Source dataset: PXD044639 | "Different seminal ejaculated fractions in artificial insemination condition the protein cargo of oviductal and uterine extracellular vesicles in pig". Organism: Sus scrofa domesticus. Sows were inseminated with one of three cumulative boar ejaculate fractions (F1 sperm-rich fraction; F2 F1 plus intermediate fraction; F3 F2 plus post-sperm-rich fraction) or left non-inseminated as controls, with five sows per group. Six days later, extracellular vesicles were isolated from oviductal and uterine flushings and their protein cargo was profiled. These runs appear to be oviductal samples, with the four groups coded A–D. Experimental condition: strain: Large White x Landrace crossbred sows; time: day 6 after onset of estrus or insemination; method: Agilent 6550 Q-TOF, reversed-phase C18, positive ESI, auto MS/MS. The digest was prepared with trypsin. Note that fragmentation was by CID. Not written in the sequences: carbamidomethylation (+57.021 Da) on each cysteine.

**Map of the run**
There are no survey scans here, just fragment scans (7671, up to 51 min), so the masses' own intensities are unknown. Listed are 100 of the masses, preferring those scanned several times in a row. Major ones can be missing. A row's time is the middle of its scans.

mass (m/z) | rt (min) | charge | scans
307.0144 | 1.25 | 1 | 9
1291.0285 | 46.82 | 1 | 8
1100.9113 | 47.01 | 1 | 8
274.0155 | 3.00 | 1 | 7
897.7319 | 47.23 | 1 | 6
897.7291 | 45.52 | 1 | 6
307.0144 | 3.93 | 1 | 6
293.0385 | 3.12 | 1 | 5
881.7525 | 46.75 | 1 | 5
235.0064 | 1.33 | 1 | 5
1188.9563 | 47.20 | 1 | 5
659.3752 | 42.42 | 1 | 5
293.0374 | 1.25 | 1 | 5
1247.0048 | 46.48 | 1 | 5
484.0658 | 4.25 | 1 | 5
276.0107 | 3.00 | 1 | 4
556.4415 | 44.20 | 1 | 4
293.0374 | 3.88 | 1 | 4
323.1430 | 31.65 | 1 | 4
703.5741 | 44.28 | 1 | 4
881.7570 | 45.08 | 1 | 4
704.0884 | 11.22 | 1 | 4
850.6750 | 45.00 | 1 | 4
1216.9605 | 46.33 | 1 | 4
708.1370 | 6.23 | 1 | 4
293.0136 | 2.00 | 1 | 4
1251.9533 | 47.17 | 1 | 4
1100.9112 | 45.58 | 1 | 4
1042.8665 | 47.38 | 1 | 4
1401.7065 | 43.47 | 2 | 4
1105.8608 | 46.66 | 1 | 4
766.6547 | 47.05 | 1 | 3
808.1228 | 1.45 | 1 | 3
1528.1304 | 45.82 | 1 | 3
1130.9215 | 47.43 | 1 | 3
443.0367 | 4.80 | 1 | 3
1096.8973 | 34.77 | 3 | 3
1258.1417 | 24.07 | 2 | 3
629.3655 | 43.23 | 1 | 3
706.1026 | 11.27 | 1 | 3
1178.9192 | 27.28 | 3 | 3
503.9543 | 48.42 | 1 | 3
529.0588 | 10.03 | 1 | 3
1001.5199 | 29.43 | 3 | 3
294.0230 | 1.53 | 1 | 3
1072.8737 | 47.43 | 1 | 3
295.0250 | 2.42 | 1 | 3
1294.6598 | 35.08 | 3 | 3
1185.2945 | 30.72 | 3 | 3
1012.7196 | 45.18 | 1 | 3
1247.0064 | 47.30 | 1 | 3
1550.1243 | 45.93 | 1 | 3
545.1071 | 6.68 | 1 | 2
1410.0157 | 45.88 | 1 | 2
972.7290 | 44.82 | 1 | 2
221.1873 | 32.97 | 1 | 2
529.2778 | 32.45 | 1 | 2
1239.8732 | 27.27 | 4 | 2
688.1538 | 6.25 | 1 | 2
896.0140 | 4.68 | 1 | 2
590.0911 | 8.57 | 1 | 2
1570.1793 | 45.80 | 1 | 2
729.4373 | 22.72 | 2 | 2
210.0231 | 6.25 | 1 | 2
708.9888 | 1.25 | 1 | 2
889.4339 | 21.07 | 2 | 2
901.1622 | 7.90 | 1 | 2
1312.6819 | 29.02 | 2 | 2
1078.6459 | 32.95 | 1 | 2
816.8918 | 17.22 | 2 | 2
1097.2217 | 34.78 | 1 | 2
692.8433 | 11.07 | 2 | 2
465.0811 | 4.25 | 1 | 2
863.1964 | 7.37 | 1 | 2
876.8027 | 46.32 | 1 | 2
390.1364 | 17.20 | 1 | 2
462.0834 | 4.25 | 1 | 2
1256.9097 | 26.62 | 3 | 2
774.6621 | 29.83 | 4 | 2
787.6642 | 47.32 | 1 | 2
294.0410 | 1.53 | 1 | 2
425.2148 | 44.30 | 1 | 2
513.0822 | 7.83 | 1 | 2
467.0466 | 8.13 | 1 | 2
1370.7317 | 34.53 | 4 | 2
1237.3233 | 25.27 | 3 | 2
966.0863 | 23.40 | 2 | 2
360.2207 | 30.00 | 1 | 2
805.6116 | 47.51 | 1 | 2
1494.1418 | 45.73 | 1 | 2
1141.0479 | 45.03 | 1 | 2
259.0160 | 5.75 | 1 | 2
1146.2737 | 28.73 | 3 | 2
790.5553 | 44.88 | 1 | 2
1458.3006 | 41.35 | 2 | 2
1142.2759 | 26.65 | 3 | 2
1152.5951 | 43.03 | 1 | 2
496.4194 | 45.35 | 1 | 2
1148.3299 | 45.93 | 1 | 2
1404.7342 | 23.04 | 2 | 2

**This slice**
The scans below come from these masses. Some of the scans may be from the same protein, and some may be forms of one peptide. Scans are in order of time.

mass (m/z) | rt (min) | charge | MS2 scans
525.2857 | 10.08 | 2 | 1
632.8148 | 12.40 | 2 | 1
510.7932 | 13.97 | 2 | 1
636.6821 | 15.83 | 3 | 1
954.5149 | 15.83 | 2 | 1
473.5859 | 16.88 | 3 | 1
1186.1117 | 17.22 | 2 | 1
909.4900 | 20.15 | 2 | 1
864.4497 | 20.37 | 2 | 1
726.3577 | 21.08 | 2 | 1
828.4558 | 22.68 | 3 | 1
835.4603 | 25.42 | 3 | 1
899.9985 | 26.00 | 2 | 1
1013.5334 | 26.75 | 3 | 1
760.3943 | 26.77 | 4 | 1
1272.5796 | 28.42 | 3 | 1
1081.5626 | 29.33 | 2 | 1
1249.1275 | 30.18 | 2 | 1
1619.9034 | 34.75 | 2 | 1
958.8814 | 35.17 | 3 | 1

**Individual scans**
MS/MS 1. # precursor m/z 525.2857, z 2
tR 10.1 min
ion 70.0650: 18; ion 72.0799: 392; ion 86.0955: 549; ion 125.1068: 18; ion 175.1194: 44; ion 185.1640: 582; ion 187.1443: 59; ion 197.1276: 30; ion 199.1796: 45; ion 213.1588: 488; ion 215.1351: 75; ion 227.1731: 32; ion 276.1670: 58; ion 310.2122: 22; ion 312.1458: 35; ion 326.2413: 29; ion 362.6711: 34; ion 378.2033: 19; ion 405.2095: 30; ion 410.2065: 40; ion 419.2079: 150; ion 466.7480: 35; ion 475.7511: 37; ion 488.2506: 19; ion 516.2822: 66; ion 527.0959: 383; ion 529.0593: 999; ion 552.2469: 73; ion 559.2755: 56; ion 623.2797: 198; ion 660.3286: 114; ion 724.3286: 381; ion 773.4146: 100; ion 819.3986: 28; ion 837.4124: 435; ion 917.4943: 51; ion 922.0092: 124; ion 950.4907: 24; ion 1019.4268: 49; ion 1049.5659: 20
Best match: VLLTAM[Oxidation]ETR
How sure: almost certain, 99%
Source protein: Aldehyde dehydrogenase (A0A480J2W5)
Interpreted peaks: V immonium 72.0799; L/I immonium 86.0955; y1 175.1194; a2 185.1640; LL-CO internal 199.1796; b2 213.1588; LL internal 227.1731; y2 276.1670; y5²⁺ 312.1458; b3 326.2413; y6²⁺ 362.6711; y3 405.2095; y7-H2O²⁺ 410.2065; y7²⁺ 419.2079; y8-H2O²⁺ 466.7480; y8²⁺ 475.7511; prec-H2O²⁺ 516.2822; y4 552.2469; y5 623.2797; y6-CH4SO 660.3286; y6 724.3286; y7-CH4SO 773.4146; y7-H2O 819.3986; y7 837.4124; y8 950.4907; prec 1049.5659

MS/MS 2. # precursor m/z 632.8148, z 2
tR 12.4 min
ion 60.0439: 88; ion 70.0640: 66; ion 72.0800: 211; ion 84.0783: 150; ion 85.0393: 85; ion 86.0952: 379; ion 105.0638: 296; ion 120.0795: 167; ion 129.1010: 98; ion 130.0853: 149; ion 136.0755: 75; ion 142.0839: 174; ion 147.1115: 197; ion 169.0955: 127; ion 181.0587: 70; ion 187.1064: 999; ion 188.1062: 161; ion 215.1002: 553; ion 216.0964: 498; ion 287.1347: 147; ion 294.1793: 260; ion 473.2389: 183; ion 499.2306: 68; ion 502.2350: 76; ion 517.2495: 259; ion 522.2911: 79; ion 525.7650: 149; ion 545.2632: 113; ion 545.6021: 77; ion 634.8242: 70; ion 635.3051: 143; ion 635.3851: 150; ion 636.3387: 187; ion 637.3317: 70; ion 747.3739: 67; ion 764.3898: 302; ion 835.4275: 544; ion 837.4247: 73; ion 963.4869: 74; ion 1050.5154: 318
Best match: DVSQAQNDLFK
How sure: almost certain, 99%
Source protein: Aminopeptidase N (ANPEP, P15145)
Interpreted peaks: S immonium 60.0439; V immonium 72.0800; L/I immonium 86.0952; F immonium 120.0795; y1-H2O 129.1010; y1-NH3 130.0853; y1 147.1115; a2 187.1064; b2 215.1002; SQ internal 216.0964; SQA internal 287.1347; y2 294.1793; y8-H2O²⁺ 473.2389; y9-NH3²⁺ 517.2495; y4 522.2911; y9²⁺ 525.7650; y5 636.3387; y6-NH3 747.3739; y6 764.3898; y7 835.4275; y8 963.4869; y9 1050.5154

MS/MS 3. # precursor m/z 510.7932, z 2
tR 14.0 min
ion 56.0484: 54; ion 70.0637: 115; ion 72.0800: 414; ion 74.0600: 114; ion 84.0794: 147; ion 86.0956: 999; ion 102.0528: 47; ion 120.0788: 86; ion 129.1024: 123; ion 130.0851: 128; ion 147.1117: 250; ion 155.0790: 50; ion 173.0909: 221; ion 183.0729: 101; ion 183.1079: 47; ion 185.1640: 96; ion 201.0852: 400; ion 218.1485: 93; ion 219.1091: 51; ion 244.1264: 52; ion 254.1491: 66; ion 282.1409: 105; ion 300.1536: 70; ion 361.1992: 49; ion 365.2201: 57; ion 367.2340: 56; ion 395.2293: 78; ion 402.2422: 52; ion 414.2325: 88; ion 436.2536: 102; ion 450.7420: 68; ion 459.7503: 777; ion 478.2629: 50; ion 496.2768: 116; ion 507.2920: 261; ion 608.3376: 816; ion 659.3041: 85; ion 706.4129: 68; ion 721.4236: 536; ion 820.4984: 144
Best match: EAVITAAFAK
How sure: almost certain, 99%
Source protein: Calcyphosin (CAPS, A0A8D0JQJ6)
Interpreted peaks: V immonium 72.0800; T immonium 74.0600; K-NH3 immonium 84.0794; L/I immonium 86.0956; F immonium 120.0788; y1-H2O 129.1024; y1-NH3 130.0851; y1 147.1117; a2 173.0909; b2-H2O 183.0729; b2 201.0852; y2 218.1485; TAA internal 244.1264; y5²⁺ 254.1491; b3-H2O 282.1409; b3 300.1536; y3 365.2201; b4-H2O 395.2293; y8-NH3²⁺ 402.2422; y4 436.2536; b5-H2O 496.2768; y5 507.2920; y6 608.3376; y7 721.4236; y8 820.4984

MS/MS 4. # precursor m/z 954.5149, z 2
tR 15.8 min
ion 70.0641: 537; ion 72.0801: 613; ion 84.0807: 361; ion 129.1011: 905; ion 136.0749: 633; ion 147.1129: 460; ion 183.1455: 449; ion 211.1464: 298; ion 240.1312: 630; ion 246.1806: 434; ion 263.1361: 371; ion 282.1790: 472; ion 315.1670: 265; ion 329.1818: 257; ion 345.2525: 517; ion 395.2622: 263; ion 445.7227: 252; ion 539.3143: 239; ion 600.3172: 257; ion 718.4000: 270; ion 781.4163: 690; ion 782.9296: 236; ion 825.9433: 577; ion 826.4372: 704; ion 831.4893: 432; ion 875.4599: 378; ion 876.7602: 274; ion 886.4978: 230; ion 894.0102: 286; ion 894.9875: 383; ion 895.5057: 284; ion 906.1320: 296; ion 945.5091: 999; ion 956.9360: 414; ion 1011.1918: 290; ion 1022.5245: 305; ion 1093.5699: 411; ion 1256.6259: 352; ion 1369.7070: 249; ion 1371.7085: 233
Best match: EKPLALYAFSNNSQVVK
How sure: almost certain, 99%
Source protein: Aldehyde dehydrogenase (A0A480J2W5)
Interpreted peaks: P immonium 70.0641; V immonium 72.0801; K-NH3 immonium 84.0807; y1-H2O 129.1011; Y immonium 136.0749; y1 147.1129; b2-H2O 240.1312; y2 246.1806; PLA internal 282.1790; SQV internal 315.1670; y3 345.2525; PLAL internal 395.2622; b5 539.3143; y15²⁺ 825.9433; y8 875.4599; b8 886.4978; prec-H2O²⁺ 945.5091; y9 1022.5245; y10 1093.5699; y11 1256.6259; y12 1369.7070

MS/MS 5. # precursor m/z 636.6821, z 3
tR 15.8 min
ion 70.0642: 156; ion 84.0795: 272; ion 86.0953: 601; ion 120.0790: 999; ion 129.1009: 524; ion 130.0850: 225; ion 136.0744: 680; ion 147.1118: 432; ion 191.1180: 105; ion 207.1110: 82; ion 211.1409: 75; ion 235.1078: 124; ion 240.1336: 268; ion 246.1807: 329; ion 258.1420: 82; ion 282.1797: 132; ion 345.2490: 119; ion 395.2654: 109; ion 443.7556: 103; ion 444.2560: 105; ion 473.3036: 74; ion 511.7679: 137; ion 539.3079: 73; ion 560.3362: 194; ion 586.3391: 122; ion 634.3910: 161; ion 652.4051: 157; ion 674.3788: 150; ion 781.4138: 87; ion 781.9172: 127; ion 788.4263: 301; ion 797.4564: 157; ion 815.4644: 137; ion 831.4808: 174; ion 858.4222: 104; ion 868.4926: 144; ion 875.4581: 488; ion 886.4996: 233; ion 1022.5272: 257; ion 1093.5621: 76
Same neutral mass as scan 4, in a different charge state and at about the same time. The peaks in common include that scan's b8, y1, y2, y3, y8, y9 and y10.
Best match: EKPLALYAFSNNSQVVK
How sure: almost certain, 99%
Source protein: Aldehyde dehydrogenase (A0A480J2W5)
Interpreted peaks: P immonium 70.0642; K-NH3 immonium 84.0795; L/I immonium 86.0953; F immonium 120.0790; y1-H2O 129.1009; y1-NH3 130.0850; Y immonium 136.0744; y1 147.1118; YA-CO internal 207.1110; YA internal 235.1078; b2-H2O 240.1336; y2 246.1807; b2 258.1420; PLA internal 282.1797; y3 345.2490; PLAL internal 395.2654; b8²⁺ 443.7556; b8²⁺ iso1 444.2560; y4 473.3036; y9²⁺ 511.7679; y5 560.3362; b6-H2O 634.3910; b6 652.4051; y6 674.3788; y7 788.4263; b7-H2O 797.4564; b7 815.4644; y8-NH3 858.4222; b8-H2O 868.4926; y8 875.4581; b8 886.4996; y9 1022.5272; y10 1093.5621

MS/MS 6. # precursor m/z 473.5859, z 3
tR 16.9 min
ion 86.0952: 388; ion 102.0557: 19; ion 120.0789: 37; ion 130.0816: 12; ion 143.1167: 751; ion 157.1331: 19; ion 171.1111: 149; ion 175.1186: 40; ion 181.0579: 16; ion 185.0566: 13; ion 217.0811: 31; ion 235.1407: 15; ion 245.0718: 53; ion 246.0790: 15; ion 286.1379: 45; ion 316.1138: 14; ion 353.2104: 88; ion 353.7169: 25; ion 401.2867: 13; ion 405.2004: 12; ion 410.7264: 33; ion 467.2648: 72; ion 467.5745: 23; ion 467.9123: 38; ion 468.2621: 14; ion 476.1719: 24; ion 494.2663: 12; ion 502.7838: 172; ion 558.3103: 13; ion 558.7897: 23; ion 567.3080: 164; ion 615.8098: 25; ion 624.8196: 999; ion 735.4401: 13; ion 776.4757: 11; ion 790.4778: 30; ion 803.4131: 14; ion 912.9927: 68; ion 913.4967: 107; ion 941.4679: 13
Best match: GLDEAIDFINRR
How sure: almost certain, 99%
Source protein: Aldehyde dehydrogenase (A0A480J2W5)
Interpreted peaks: L/I immonium 86.0952; E immonium 102.0557; F immonium 120.0789; a2 143.1167; b2 171.1111; y1 175.1186; b3 286.1379; DEA internal 316.1138; y5²⁺ 353.2104; y6²⁺ 410.7264; y7²⁺ 467.2648; prec-H2O³⁺ 467.5745; prec-NH3³⁺ 467.9123; y8-NH3²⁺ 494.2663; y8²⁺ 502.7838; y9-NH3²⁺ 558.7897; y9²⁺ 567.3080; y10-H2O²⁺ 615.8098; y10²⁺ 624.8196; y6-NH3 803.4131

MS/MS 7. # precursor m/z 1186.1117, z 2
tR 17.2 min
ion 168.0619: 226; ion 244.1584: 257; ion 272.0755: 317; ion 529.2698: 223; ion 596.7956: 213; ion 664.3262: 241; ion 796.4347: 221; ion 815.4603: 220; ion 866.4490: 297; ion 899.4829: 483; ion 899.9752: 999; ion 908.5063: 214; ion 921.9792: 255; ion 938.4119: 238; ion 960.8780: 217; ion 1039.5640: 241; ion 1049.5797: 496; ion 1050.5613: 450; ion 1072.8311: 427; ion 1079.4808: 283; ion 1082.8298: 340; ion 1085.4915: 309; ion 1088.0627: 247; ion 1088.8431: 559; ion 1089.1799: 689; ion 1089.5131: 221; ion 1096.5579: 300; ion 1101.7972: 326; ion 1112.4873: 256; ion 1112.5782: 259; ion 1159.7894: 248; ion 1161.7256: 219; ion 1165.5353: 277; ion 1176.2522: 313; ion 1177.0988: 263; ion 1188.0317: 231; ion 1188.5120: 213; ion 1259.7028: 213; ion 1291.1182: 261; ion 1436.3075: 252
Best match: AGAEAEAGAGAGAGAPLPGVPDPGAALR
How sure: about even, 60%
Could also be: something unlisted [about even, 40%]
Source protein: Epiplakin (A0A8D0NKH7), if the peptide is right
Interpreted peaks: y8 796.4347; y22²⁺ 921.9792; y11 1049.5797; b15 1112.4873; prec-H2O²⁺ 1177.0988; y13 1259.7028

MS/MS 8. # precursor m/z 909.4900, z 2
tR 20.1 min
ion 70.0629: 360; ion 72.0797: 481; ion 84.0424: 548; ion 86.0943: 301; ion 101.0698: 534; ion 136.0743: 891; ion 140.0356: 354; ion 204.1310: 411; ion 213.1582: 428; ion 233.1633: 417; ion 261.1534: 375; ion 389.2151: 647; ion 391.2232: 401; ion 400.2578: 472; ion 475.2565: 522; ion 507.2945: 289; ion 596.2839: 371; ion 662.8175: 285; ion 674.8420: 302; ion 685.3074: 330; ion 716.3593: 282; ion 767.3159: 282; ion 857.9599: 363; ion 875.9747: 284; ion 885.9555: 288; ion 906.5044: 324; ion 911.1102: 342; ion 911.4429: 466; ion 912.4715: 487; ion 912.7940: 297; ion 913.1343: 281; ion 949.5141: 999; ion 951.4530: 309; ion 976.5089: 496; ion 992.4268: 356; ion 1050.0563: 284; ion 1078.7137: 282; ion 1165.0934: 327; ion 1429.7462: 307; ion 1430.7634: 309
Best match: LFQPSIELASQGFPVGK
How sure: about even, 60%
Could also be: something unlisted [about even, 40%]
Source protein: Glutathione hydrolase 1 proenzyme (GGT1, P20735), if the peptide is right
Interpreted peaks: P immonium 70.0629; V immonium 72.0797; L/I immonium 86.0943; Q immonium 101.0698; y2 204.1310; a2 233.1633; b3 389.2151; y4 400.2578; y14 1429.7462

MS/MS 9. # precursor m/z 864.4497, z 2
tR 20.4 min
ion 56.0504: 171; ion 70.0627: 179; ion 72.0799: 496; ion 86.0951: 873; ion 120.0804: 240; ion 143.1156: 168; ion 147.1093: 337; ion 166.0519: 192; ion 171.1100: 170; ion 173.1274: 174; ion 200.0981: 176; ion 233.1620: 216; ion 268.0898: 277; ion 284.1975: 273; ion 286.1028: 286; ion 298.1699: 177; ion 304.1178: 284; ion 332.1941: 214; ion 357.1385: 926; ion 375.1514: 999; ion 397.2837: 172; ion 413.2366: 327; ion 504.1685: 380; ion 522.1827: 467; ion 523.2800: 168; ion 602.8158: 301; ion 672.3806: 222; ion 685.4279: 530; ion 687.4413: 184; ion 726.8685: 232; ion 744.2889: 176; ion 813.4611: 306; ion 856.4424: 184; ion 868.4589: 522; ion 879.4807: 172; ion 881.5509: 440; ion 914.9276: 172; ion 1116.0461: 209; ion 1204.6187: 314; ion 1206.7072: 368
Best match: [Acetyl]-SSSAM[Oxidation]PDIPVPLTNLK
How sure: highly likely, 90%
Source protein: Aldehyde dehydrogenase 1A1 (ALDH1A1, I3LRS5)
Interpreted peaks: P immonium 70.0627; V immonium 72.0799; L/I immonium 86.0951; b3-H2O 286.1028; b3 304.1178; b4-H2O 357.1385; b4 375.1514; b5-H2O 504.1685; b5 522.1827; y6 685.4279; y8 881.5509; y11 1206.7072

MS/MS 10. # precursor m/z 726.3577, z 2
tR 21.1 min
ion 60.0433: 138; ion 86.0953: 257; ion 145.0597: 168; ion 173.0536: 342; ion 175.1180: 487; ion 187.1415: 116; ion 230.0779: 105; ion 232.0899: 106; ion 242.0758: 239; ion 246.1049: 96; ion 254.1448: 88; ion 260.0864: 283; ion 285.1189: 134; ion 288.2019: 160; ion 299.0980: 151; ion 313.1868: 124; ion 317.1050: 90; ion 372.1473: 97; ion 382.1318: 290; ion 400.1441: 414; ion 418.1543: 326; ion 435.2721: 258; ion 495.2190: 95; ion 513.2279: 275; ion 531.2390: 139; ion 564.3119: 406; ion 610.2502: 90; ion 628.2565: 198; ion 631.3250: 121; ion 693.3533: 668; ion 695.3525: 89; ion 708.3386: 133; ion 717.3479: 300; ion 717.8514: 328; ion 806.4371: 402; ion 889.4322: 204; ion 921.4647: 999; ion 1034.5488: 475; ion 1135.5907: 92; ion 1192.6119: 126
Best match: DGSGTLDLEEFLR
How sure: almost certain, 99%
Source protein: Calcyphosin (CAPS, A0A8D0JQJ6)
Interpreted peaks: S immonium 60.0433; L/I immonium 86.0953; a2 145.0597; b2 173.0536; y1 175.1180; a3 232.0899; b3-H2O 242.0758; SGT internal 246.1049; b3 260.0864; y2 288.2019; b4-H2O 299.0980; b4 317.1050; b5-H2O 400.1441; b5 418.1543; y3 435.2721; b6-H2O 513.2279; b6 531.2390; y4 564.3119; b7-H2O 628.2565; y11-H2O²⁺ 631.3250; y5 693.3533; prec-H2O²⁺ 717.3479; prec-H2O²⁺ iso1 717.8514; y6 806.4371; y7 921.4647; y8 1034.5488; y9 1135.5907; y10 1192.6119

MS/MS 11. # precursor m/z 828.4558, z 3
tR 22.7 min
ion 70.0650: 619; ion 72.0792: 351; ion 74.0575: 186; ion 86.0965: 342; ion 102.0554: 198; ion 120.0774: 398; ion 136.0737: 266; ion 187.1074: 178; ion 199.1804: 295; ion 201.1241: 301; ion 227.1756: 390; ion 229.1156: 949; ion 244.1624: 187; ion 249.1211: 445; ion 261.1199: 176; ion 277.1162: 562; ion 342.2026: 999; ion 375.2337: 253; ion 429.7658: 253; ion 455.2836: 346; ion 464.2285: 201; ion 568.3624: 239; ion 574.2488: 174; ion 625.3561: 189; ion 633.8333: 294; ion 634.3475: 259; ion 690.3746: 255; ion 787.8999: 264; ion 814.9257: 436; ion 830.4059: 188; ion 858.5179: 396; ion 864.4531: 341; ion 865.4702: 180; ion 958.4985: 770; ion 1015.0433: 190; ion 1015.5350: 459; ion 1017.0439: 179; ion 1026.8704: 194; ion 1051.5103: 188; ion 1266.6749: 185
Best match: VELLISTVGPEECVVPFLTRPK
How sure: highly likely, 90%
Source protein: Methionine--tRNA ligase, cytoplasmic (MARS1, A0A8D1RRY4)
Interpreted peaks: P immonium 70.0650; V immonium 72.0792; L/I immonium 86.0965; E immonium 102.0554; LL-CO internal 199.1804; a2 201.1241; LL internal 227.1756; b2 229.1156; y2 244.1624; b3 342.2026; y7²⁺ 429.7658; b4 455.2836; b5 568.3624; y14²⁺ 814.9257; y7 858.5179; y15²⁺ 864.4531; y17²⁺ 958.4985; y18²⁺ 1015.0433

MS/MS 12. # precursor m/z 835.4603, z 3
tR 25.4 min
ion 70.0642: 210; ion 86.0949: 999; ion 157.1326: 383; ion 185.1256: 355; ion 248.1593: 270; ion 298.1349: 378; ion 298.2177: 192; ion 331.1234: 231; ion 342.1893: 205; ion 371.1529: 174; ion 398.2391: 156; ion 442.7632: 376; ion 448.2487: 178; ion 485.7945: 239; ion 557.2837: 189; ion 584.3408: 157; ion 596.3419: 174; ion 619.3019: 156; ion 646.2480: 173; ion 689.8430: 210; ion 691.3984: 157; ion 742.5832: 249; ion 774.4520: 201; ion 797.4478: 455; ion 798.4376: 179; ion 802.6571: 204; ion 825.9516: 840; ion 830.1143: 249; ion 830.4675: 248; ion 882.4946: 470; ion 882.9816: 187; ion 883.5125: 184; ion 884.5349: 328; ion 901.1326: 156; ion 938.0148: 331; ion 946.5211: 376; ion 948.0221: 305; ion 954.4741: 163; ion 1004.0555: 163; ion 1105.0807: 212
Best match: ALLDSLQLGPDTLTIHLINEVTK
How sure: highly likely, 90%
Source protein: Neutral alpha-glucosidase AB (GANAB, P79403)
Interpreted peaks: P immonium 70.0642; L/I immonium 86.0949; a2 157.1326; b2 185.1256; y2 248.1593; b3 298.2177; GPDT internal 371.1529; y10²⁺ 584.3408; y12²⁺ 691.3984; y14²⁺ 797.4478; y15²⁺ 825.9516; y16²⁺ 882.4946; y17-NH3²⁺ 938.0148; y17²⁺ 946.5211

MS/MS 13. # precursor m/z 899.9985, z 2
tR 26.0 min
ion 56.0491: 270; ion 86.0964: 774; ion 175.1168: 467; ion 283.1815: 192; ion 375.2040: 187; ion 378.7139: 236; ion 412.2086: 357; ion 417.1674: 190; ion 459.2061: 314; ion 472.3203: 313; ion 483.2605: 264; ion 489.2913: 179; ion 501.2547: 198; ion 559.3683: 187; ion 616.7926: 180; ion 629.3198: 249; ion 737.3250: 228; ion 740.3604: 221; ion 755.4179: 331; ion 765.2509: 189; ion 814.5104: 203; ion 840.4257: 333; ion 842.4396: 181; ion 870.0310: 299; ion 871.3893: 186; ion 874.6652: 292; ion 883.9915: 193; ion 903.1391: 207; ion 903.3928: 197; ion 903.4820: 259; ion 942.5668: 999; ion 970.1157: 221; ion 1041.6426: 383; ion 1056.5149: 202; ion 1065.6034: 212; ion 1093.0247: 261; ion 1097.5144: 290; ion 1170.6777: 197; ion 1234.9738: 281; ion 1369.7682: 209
Best match: AGSLTAQEVGAALASLLAR
How sure: highly likely, 90%
Source protein: Epiplakin (A0A8D0NKH7)
Interpreted peaks: L/I immonium 86.0964; y1 175.1168; b5-H2O 412.2086; y4 472.3203; b6-H2O 483.2605; b6 501.2547; b7 629.3198; b8-H2O 740.3604; y8 814.5104; y10 942.5668; y11 1041.6426; b12 1056.5149; y12 1170.6777; y14 1369.7682

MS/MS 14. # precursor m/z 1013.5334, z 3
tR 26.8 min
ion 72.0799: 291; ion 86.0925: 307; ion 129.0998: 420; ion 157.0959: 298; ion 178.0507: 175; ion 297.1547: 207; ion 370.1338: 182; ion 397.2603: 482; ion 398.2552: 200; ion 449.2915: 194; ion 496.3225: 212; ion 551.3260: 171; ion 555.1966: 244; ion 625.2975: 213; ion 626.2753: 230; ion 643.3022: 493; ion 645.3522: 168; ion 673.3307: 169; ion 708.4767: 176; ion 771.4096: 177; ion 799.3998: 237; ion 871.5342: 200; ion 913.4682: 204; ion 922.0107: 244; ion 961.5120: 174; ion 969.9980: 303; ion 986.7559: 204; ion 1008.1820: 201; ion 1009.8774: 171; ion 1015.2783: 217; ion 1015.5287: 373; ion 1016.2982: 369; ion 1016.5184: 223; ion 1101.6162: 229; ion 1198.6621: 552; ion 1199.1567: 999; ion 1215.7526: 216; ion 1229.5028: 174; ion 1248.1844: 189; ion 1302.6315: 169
Best match: GVGDSQVPEIDRTELVELTEYLVVHLK
How sure: highly likely, 90%
Source protein: Aminopeptidase N (ANPEP, P15145)
Interpreted peaks: V immonium 72.0799; a2 129.0998; b2 157.0959; y3 397.2603; y4 496.3225; y9²⁺ 551.3260; b7-H2O 625.2975; b7-NH3 626.2753; b7 643.3022; y6 708.4767; y7 871.5342; y25³⁺ 961.5120; y9 1101.6162; y20²⁺ 1198.6621; y20²⁺ iso1 1199.1567; y21²⁺ 1248.1844

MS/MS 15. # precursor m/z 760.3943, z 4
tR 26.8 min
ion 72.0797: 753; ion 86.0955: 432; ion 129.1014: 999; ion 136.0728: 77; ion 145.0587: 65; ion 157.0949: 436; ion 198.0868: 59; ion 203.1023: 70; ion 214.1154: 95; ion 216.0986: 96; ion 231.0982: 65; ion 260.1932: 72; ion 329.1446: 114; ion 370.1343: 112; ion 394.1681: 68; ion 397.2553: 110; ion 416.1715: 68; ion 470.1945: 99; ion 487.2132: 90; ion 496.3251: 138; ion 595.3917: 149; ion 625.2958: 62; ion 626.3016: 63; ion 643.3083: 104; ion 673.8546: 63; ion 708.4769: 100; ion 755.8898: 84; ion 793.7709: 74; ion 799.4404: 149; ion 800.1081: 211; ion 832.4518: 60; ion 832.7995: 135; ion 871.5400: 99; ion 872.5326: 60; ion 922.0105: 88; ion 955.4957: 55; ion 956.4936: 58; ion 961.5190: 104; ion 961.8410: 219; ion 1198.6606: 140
The same neutral mass as scan 14, in a different charge state and at about the same time. The peaks in common include scan 14's b2, b7, y3, y4, y6, y7, y20²⁺ and y25³⁺.
Best match: GVGDSQVPEIDRTELVELTEYLVVHLK
How sure: highly likely, 90%
Source protein: Aminopeptidase N (ANPEP, P15145)
Interpreted peaks: V immonium 72.0797; L/I immonium 86.0955; a2 129.1014; Y immonium 136.0728; b2 157.0949; SQ-H2O internal 198.0868; TE-CO internal 203.1023; b3 214.1154; SQ internal 216.0986; TE internal 231.0982; y2 260.1932; b4 329.1446; y3 397.2553; b5 416.1715; y4 496.3251; y5 595.3917; b7-H2O 625.2958; b7 643.3083; y6 708.4769; prec-H2O⁴⁺ 755.8898; y20³⁺ 799.4404; y21³⁺ 832.4518; y7 871.5400; y25³⁺ 961.5190; y20²⁺ 1198.6606

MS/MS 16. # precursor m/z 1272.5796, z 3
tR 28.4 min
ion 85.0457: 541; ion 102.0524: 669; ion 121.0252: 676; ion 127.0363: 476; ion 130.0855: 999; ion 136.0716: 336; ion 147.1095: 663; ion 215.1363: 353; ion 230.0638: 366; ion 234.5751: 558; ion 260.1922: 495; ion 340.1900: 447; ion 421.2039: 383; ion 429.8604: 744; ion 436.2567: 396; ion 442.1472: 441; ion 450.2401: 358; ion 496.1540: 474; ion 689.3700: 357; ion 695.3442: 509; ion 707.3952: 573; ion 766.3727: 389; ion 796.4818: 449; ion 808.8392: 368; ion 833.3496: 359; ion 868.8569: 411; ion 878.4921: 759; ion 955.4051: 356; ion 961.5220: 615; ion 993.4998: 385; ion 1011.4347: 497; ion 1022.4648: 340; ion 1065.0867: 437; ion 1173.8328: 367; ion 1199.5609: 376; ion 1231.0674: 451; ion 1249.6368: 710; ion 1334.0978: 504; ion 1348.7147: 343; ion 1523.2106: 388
Best match: ATPPQIVNGDQYCGDYELFVEAVEQNTLQEFLK
How sure: about even, 60%
Could also be: something unlisted [about even, 40%]
Source protein: SH3 domain-binding glutamic acid-rich-like protein (SH3BGRL3, A0A286ZWS0), if the peptide is right
Interpreted peaks: y1-NH3 130.0855; y1 147.1095; y2 260.1922; b7 707.3952; y13-NH3²⁺ 766.3727; y7 878.4921; b10 993.4998; y10 1249.6368; y11 1348.7147

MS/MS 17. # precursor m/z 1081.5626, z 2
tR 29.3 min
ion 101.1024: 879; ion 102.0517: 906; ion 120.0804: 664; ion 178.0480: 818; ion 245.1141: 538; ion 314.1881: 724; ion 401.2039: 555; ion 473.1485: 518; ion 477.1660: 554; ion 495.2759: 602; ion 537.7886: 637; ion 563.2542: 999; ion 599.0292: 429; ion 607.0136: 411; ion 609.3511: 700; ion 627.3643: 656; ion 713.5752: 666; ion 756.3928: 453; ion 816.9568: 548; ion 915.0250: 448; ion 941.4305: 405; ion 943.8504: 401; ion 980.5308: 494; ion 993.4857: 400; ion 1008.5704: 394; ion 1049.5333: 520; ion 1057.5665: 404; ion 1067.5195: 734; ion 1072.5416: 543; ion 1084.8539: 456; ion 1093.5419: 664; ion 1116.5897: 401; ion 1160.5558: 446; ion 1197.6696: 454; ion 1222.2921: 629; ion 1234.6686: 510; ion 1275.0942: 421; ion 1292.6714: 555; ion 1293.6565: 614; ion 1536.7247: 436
Best match: LSLEALLESITTTVQDTEAK
How sure: about even, 60%
Could also be: something unlisted [about even, 40%]
Source protein: Epiplakin (A0A8D0NKH7), if the peptide is right
Interpreted peaks: b6-H2O 609.3511; b6 627.3643; y10 1093.5419; y12 1293.6565

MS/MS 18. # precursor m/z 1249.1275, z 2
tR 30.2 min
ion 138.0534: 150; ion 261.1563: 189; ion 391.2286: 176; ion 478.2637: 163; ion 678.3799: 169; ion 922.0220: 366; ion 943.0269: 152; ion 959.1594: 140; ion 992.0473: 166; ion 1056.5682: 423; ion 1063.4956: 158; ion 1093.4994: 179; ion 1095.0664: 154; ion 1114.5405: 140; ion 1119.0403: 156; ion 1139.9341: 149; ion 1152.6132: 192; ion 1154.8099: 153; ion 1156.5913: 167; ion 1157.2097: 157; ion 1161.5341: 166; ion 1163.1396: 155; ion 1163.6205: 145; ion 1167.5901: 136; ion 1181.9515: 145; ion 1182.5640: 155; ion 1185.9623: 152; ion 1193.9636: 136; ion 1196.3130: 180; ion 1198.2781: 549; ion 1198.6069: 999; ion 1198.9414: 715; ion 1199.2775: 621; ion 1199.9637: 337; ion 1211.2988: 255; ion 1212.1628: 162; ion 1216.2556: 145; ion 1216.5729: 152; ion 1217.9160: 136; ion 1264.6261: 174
Best match: LFINEENVNEFLEEVLSSPFK
How sure: about even, 60%
Could also be: something unlisted [about even, 40%]
Source protein: Protein kintoun (POLE2, A0A8D0TSZ9), if the peptide is right
Interpreted peaks: b2 261.1563; y3 391.2286; y4 478.2637; y6 678.3799; y19²⁺ 1119.0403

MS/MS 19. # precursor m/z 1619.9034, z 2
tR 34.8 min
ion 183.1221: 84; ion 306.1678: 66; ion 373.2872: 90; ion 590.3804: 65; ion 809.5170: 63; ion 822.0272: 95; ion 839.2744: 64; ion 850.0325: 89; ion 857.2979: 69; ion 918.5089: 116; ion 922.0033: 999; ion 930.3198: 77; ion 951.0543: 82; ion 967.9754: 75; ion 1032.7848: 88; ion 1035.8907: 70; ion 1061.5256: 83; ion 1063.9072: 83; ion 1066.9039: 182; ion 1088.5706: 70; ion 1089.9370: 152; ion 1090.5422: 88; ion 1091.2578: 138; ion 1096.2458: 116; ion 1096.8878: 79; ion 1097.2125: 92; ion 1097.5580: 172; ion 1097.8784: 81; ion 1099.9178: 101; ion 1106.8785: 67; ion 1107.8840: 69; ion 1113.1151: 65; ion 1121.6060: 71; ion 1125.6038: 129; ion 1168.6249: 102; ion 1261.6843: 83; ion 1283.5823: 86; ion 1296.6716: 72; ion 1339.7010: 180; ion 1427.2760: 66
Best match: SENVQDLLLLDVTPLSLGIETAGGVMTVLIK
How sure: about even, 60%
Could also be: something unlisted [about even, 40%]
Source protein: Heat shock cognate 71 kDa protein isoform X1 (A0A480ECX1), if the peptide is right
Interpreted peaks: y3 373.2872; b10 1125.6038; b12 1339.7010

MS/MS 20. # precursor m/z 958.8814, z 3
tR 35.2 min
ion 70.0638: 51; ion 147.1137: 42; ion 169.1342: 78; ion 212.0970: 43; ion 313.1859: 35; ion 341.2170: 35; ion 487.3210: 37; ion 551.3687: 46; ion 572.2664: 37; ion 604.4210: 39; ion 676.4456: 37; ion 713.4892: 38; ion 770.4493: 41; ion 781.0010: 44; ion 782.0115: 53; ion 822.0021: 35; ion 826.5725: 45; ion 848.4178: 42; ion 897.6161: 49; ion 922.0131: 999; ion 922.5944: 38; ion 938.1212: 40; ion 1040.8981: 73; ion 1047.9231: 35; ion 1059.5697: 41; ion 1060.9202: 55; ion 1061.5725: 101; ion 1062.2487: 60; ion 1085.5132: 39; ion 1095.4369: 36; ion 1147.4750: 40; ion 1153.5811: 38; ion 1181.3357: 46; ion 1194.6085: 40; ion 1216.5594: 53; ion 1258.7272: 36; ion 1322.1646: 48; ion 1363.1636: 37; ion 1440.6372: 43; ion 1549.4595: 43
Best match: ISLGDAQLYAPNAPLSGPVLALILNILK
How sure: about even, 60%
Could also be: something unlisted [about even, 40%]
Source protein: Glutathione hydrolase 1 proenzyme (GGT1, P20735), if the peptide is right
Interpreted peaks: P immonium 70.0638; y1 147.1137; y4 487.3210; y6 713.4892; y15²⁺ 781.0010; y7 826.5725; y8 897.6161

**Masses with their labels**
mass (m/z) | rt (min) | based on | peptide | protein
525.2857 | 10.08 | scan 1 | VLLTAM[Oxidation]ETR | Aldehyde dehydrogenase (A0A480J2W5)
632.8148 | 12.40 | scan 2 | DVSQAQNDLFK | ANPEP
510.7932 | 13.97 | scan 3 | EAVITAAFAK | CAPS
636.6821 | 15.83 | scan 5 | EKPLALYAFSNNSQVVK | Aldehyde dehydrogenase (A0A480J2W5)
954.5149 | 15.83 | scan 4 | EKPLALYAFSNNSQVVK | Aldehyde dehydrogenase (A0A480J2W5)
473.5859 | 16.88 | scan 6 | GLDEAIDFINRR | Aldehyde dehydrogenase (A0A480J2W5)
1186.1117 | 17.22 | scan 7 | AGAEAEAGAGAGAGAPLPGVPDPGAALR (uncertain) | Epiplakin (A0A8D0NKH7), if the peptide is right
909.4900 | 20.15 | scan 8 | LFQPSIELASQGFPVGK (uncertain) | GGT1, if the peptide is right
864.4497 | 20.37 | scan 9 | [Acetyl]-SSSAM[Oxidation]PDIPVPLTNLK | ALDH1A1
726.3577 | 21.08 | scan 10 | DGSGTLDLEEFLR | CAPS
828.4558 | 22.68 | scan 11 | VELLISTVGPEECVVPFLTRPK | MARS1
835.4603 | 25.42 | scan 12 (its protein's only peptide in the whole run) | ALLDSLQLGPDTLTIHLINEVTK | GANAB (rests on one peptide)
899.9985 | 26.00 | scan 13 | AGSLTAQEVGAALASLLAR | Epiplakin (A0A8D0NKH7)
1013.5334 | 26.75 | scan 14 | GVGDSQVPEIDRTELVELTEYLVVHLK | ANPEP
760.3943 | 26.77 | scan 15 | GVGDSQVPEIDRTELVELTEYLVVHLK | ANPEP
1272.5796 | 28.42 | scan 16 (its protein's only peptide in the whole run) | ATPPQIVNGDQYCGDYELFVEAVEQNTLQEFLK (uncertain) | SH3BGRL3, if the peptide is right (rests on one peptide)
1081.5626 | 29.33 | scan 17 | LSLEALLESITTTVQDTEAK (uncertain) | Epiplakin (A0A8D0NKH7), if the peptide is right
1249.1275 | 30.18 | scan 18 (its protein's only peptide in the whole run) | LFINEENVNEFLEEVLSSPFK (uncertain) | POLE2, if the peptide is right (rests on one peptide)
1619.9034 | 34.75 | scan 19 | SENVQDLLLLDVTPLSLGIETAGGVMTVLIK (uncertain) | Heat shock cognate 71 kDa protein isoform X1 (A0A480ECX1), if the peptide is right
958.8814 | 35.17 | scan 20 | ISLGDAQLYAPNAPLSGPVLALILNILK (uncertain) | GGT1, if the peptide is right

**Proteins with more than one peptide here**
- Scans 1, 4, 5 and 6: 3 peptides of Aldehyde dehydrogenase (A0A480J2W5). These scans cover residues 347-375 and 453-461 of its 468 residues.
- Scans 2, 14 and 15: 2 peptides of Aminopeptidase N (ANPEP, P15145). These scans cover residues 136-162 and 600-610 of its 963 residues.
- Scans 3 and 10: 2 peptides of Calcyphosin (CAPS, A0A8D0JQJ6). These scans cover residues 72-84 and 95-104 of its 220 residues.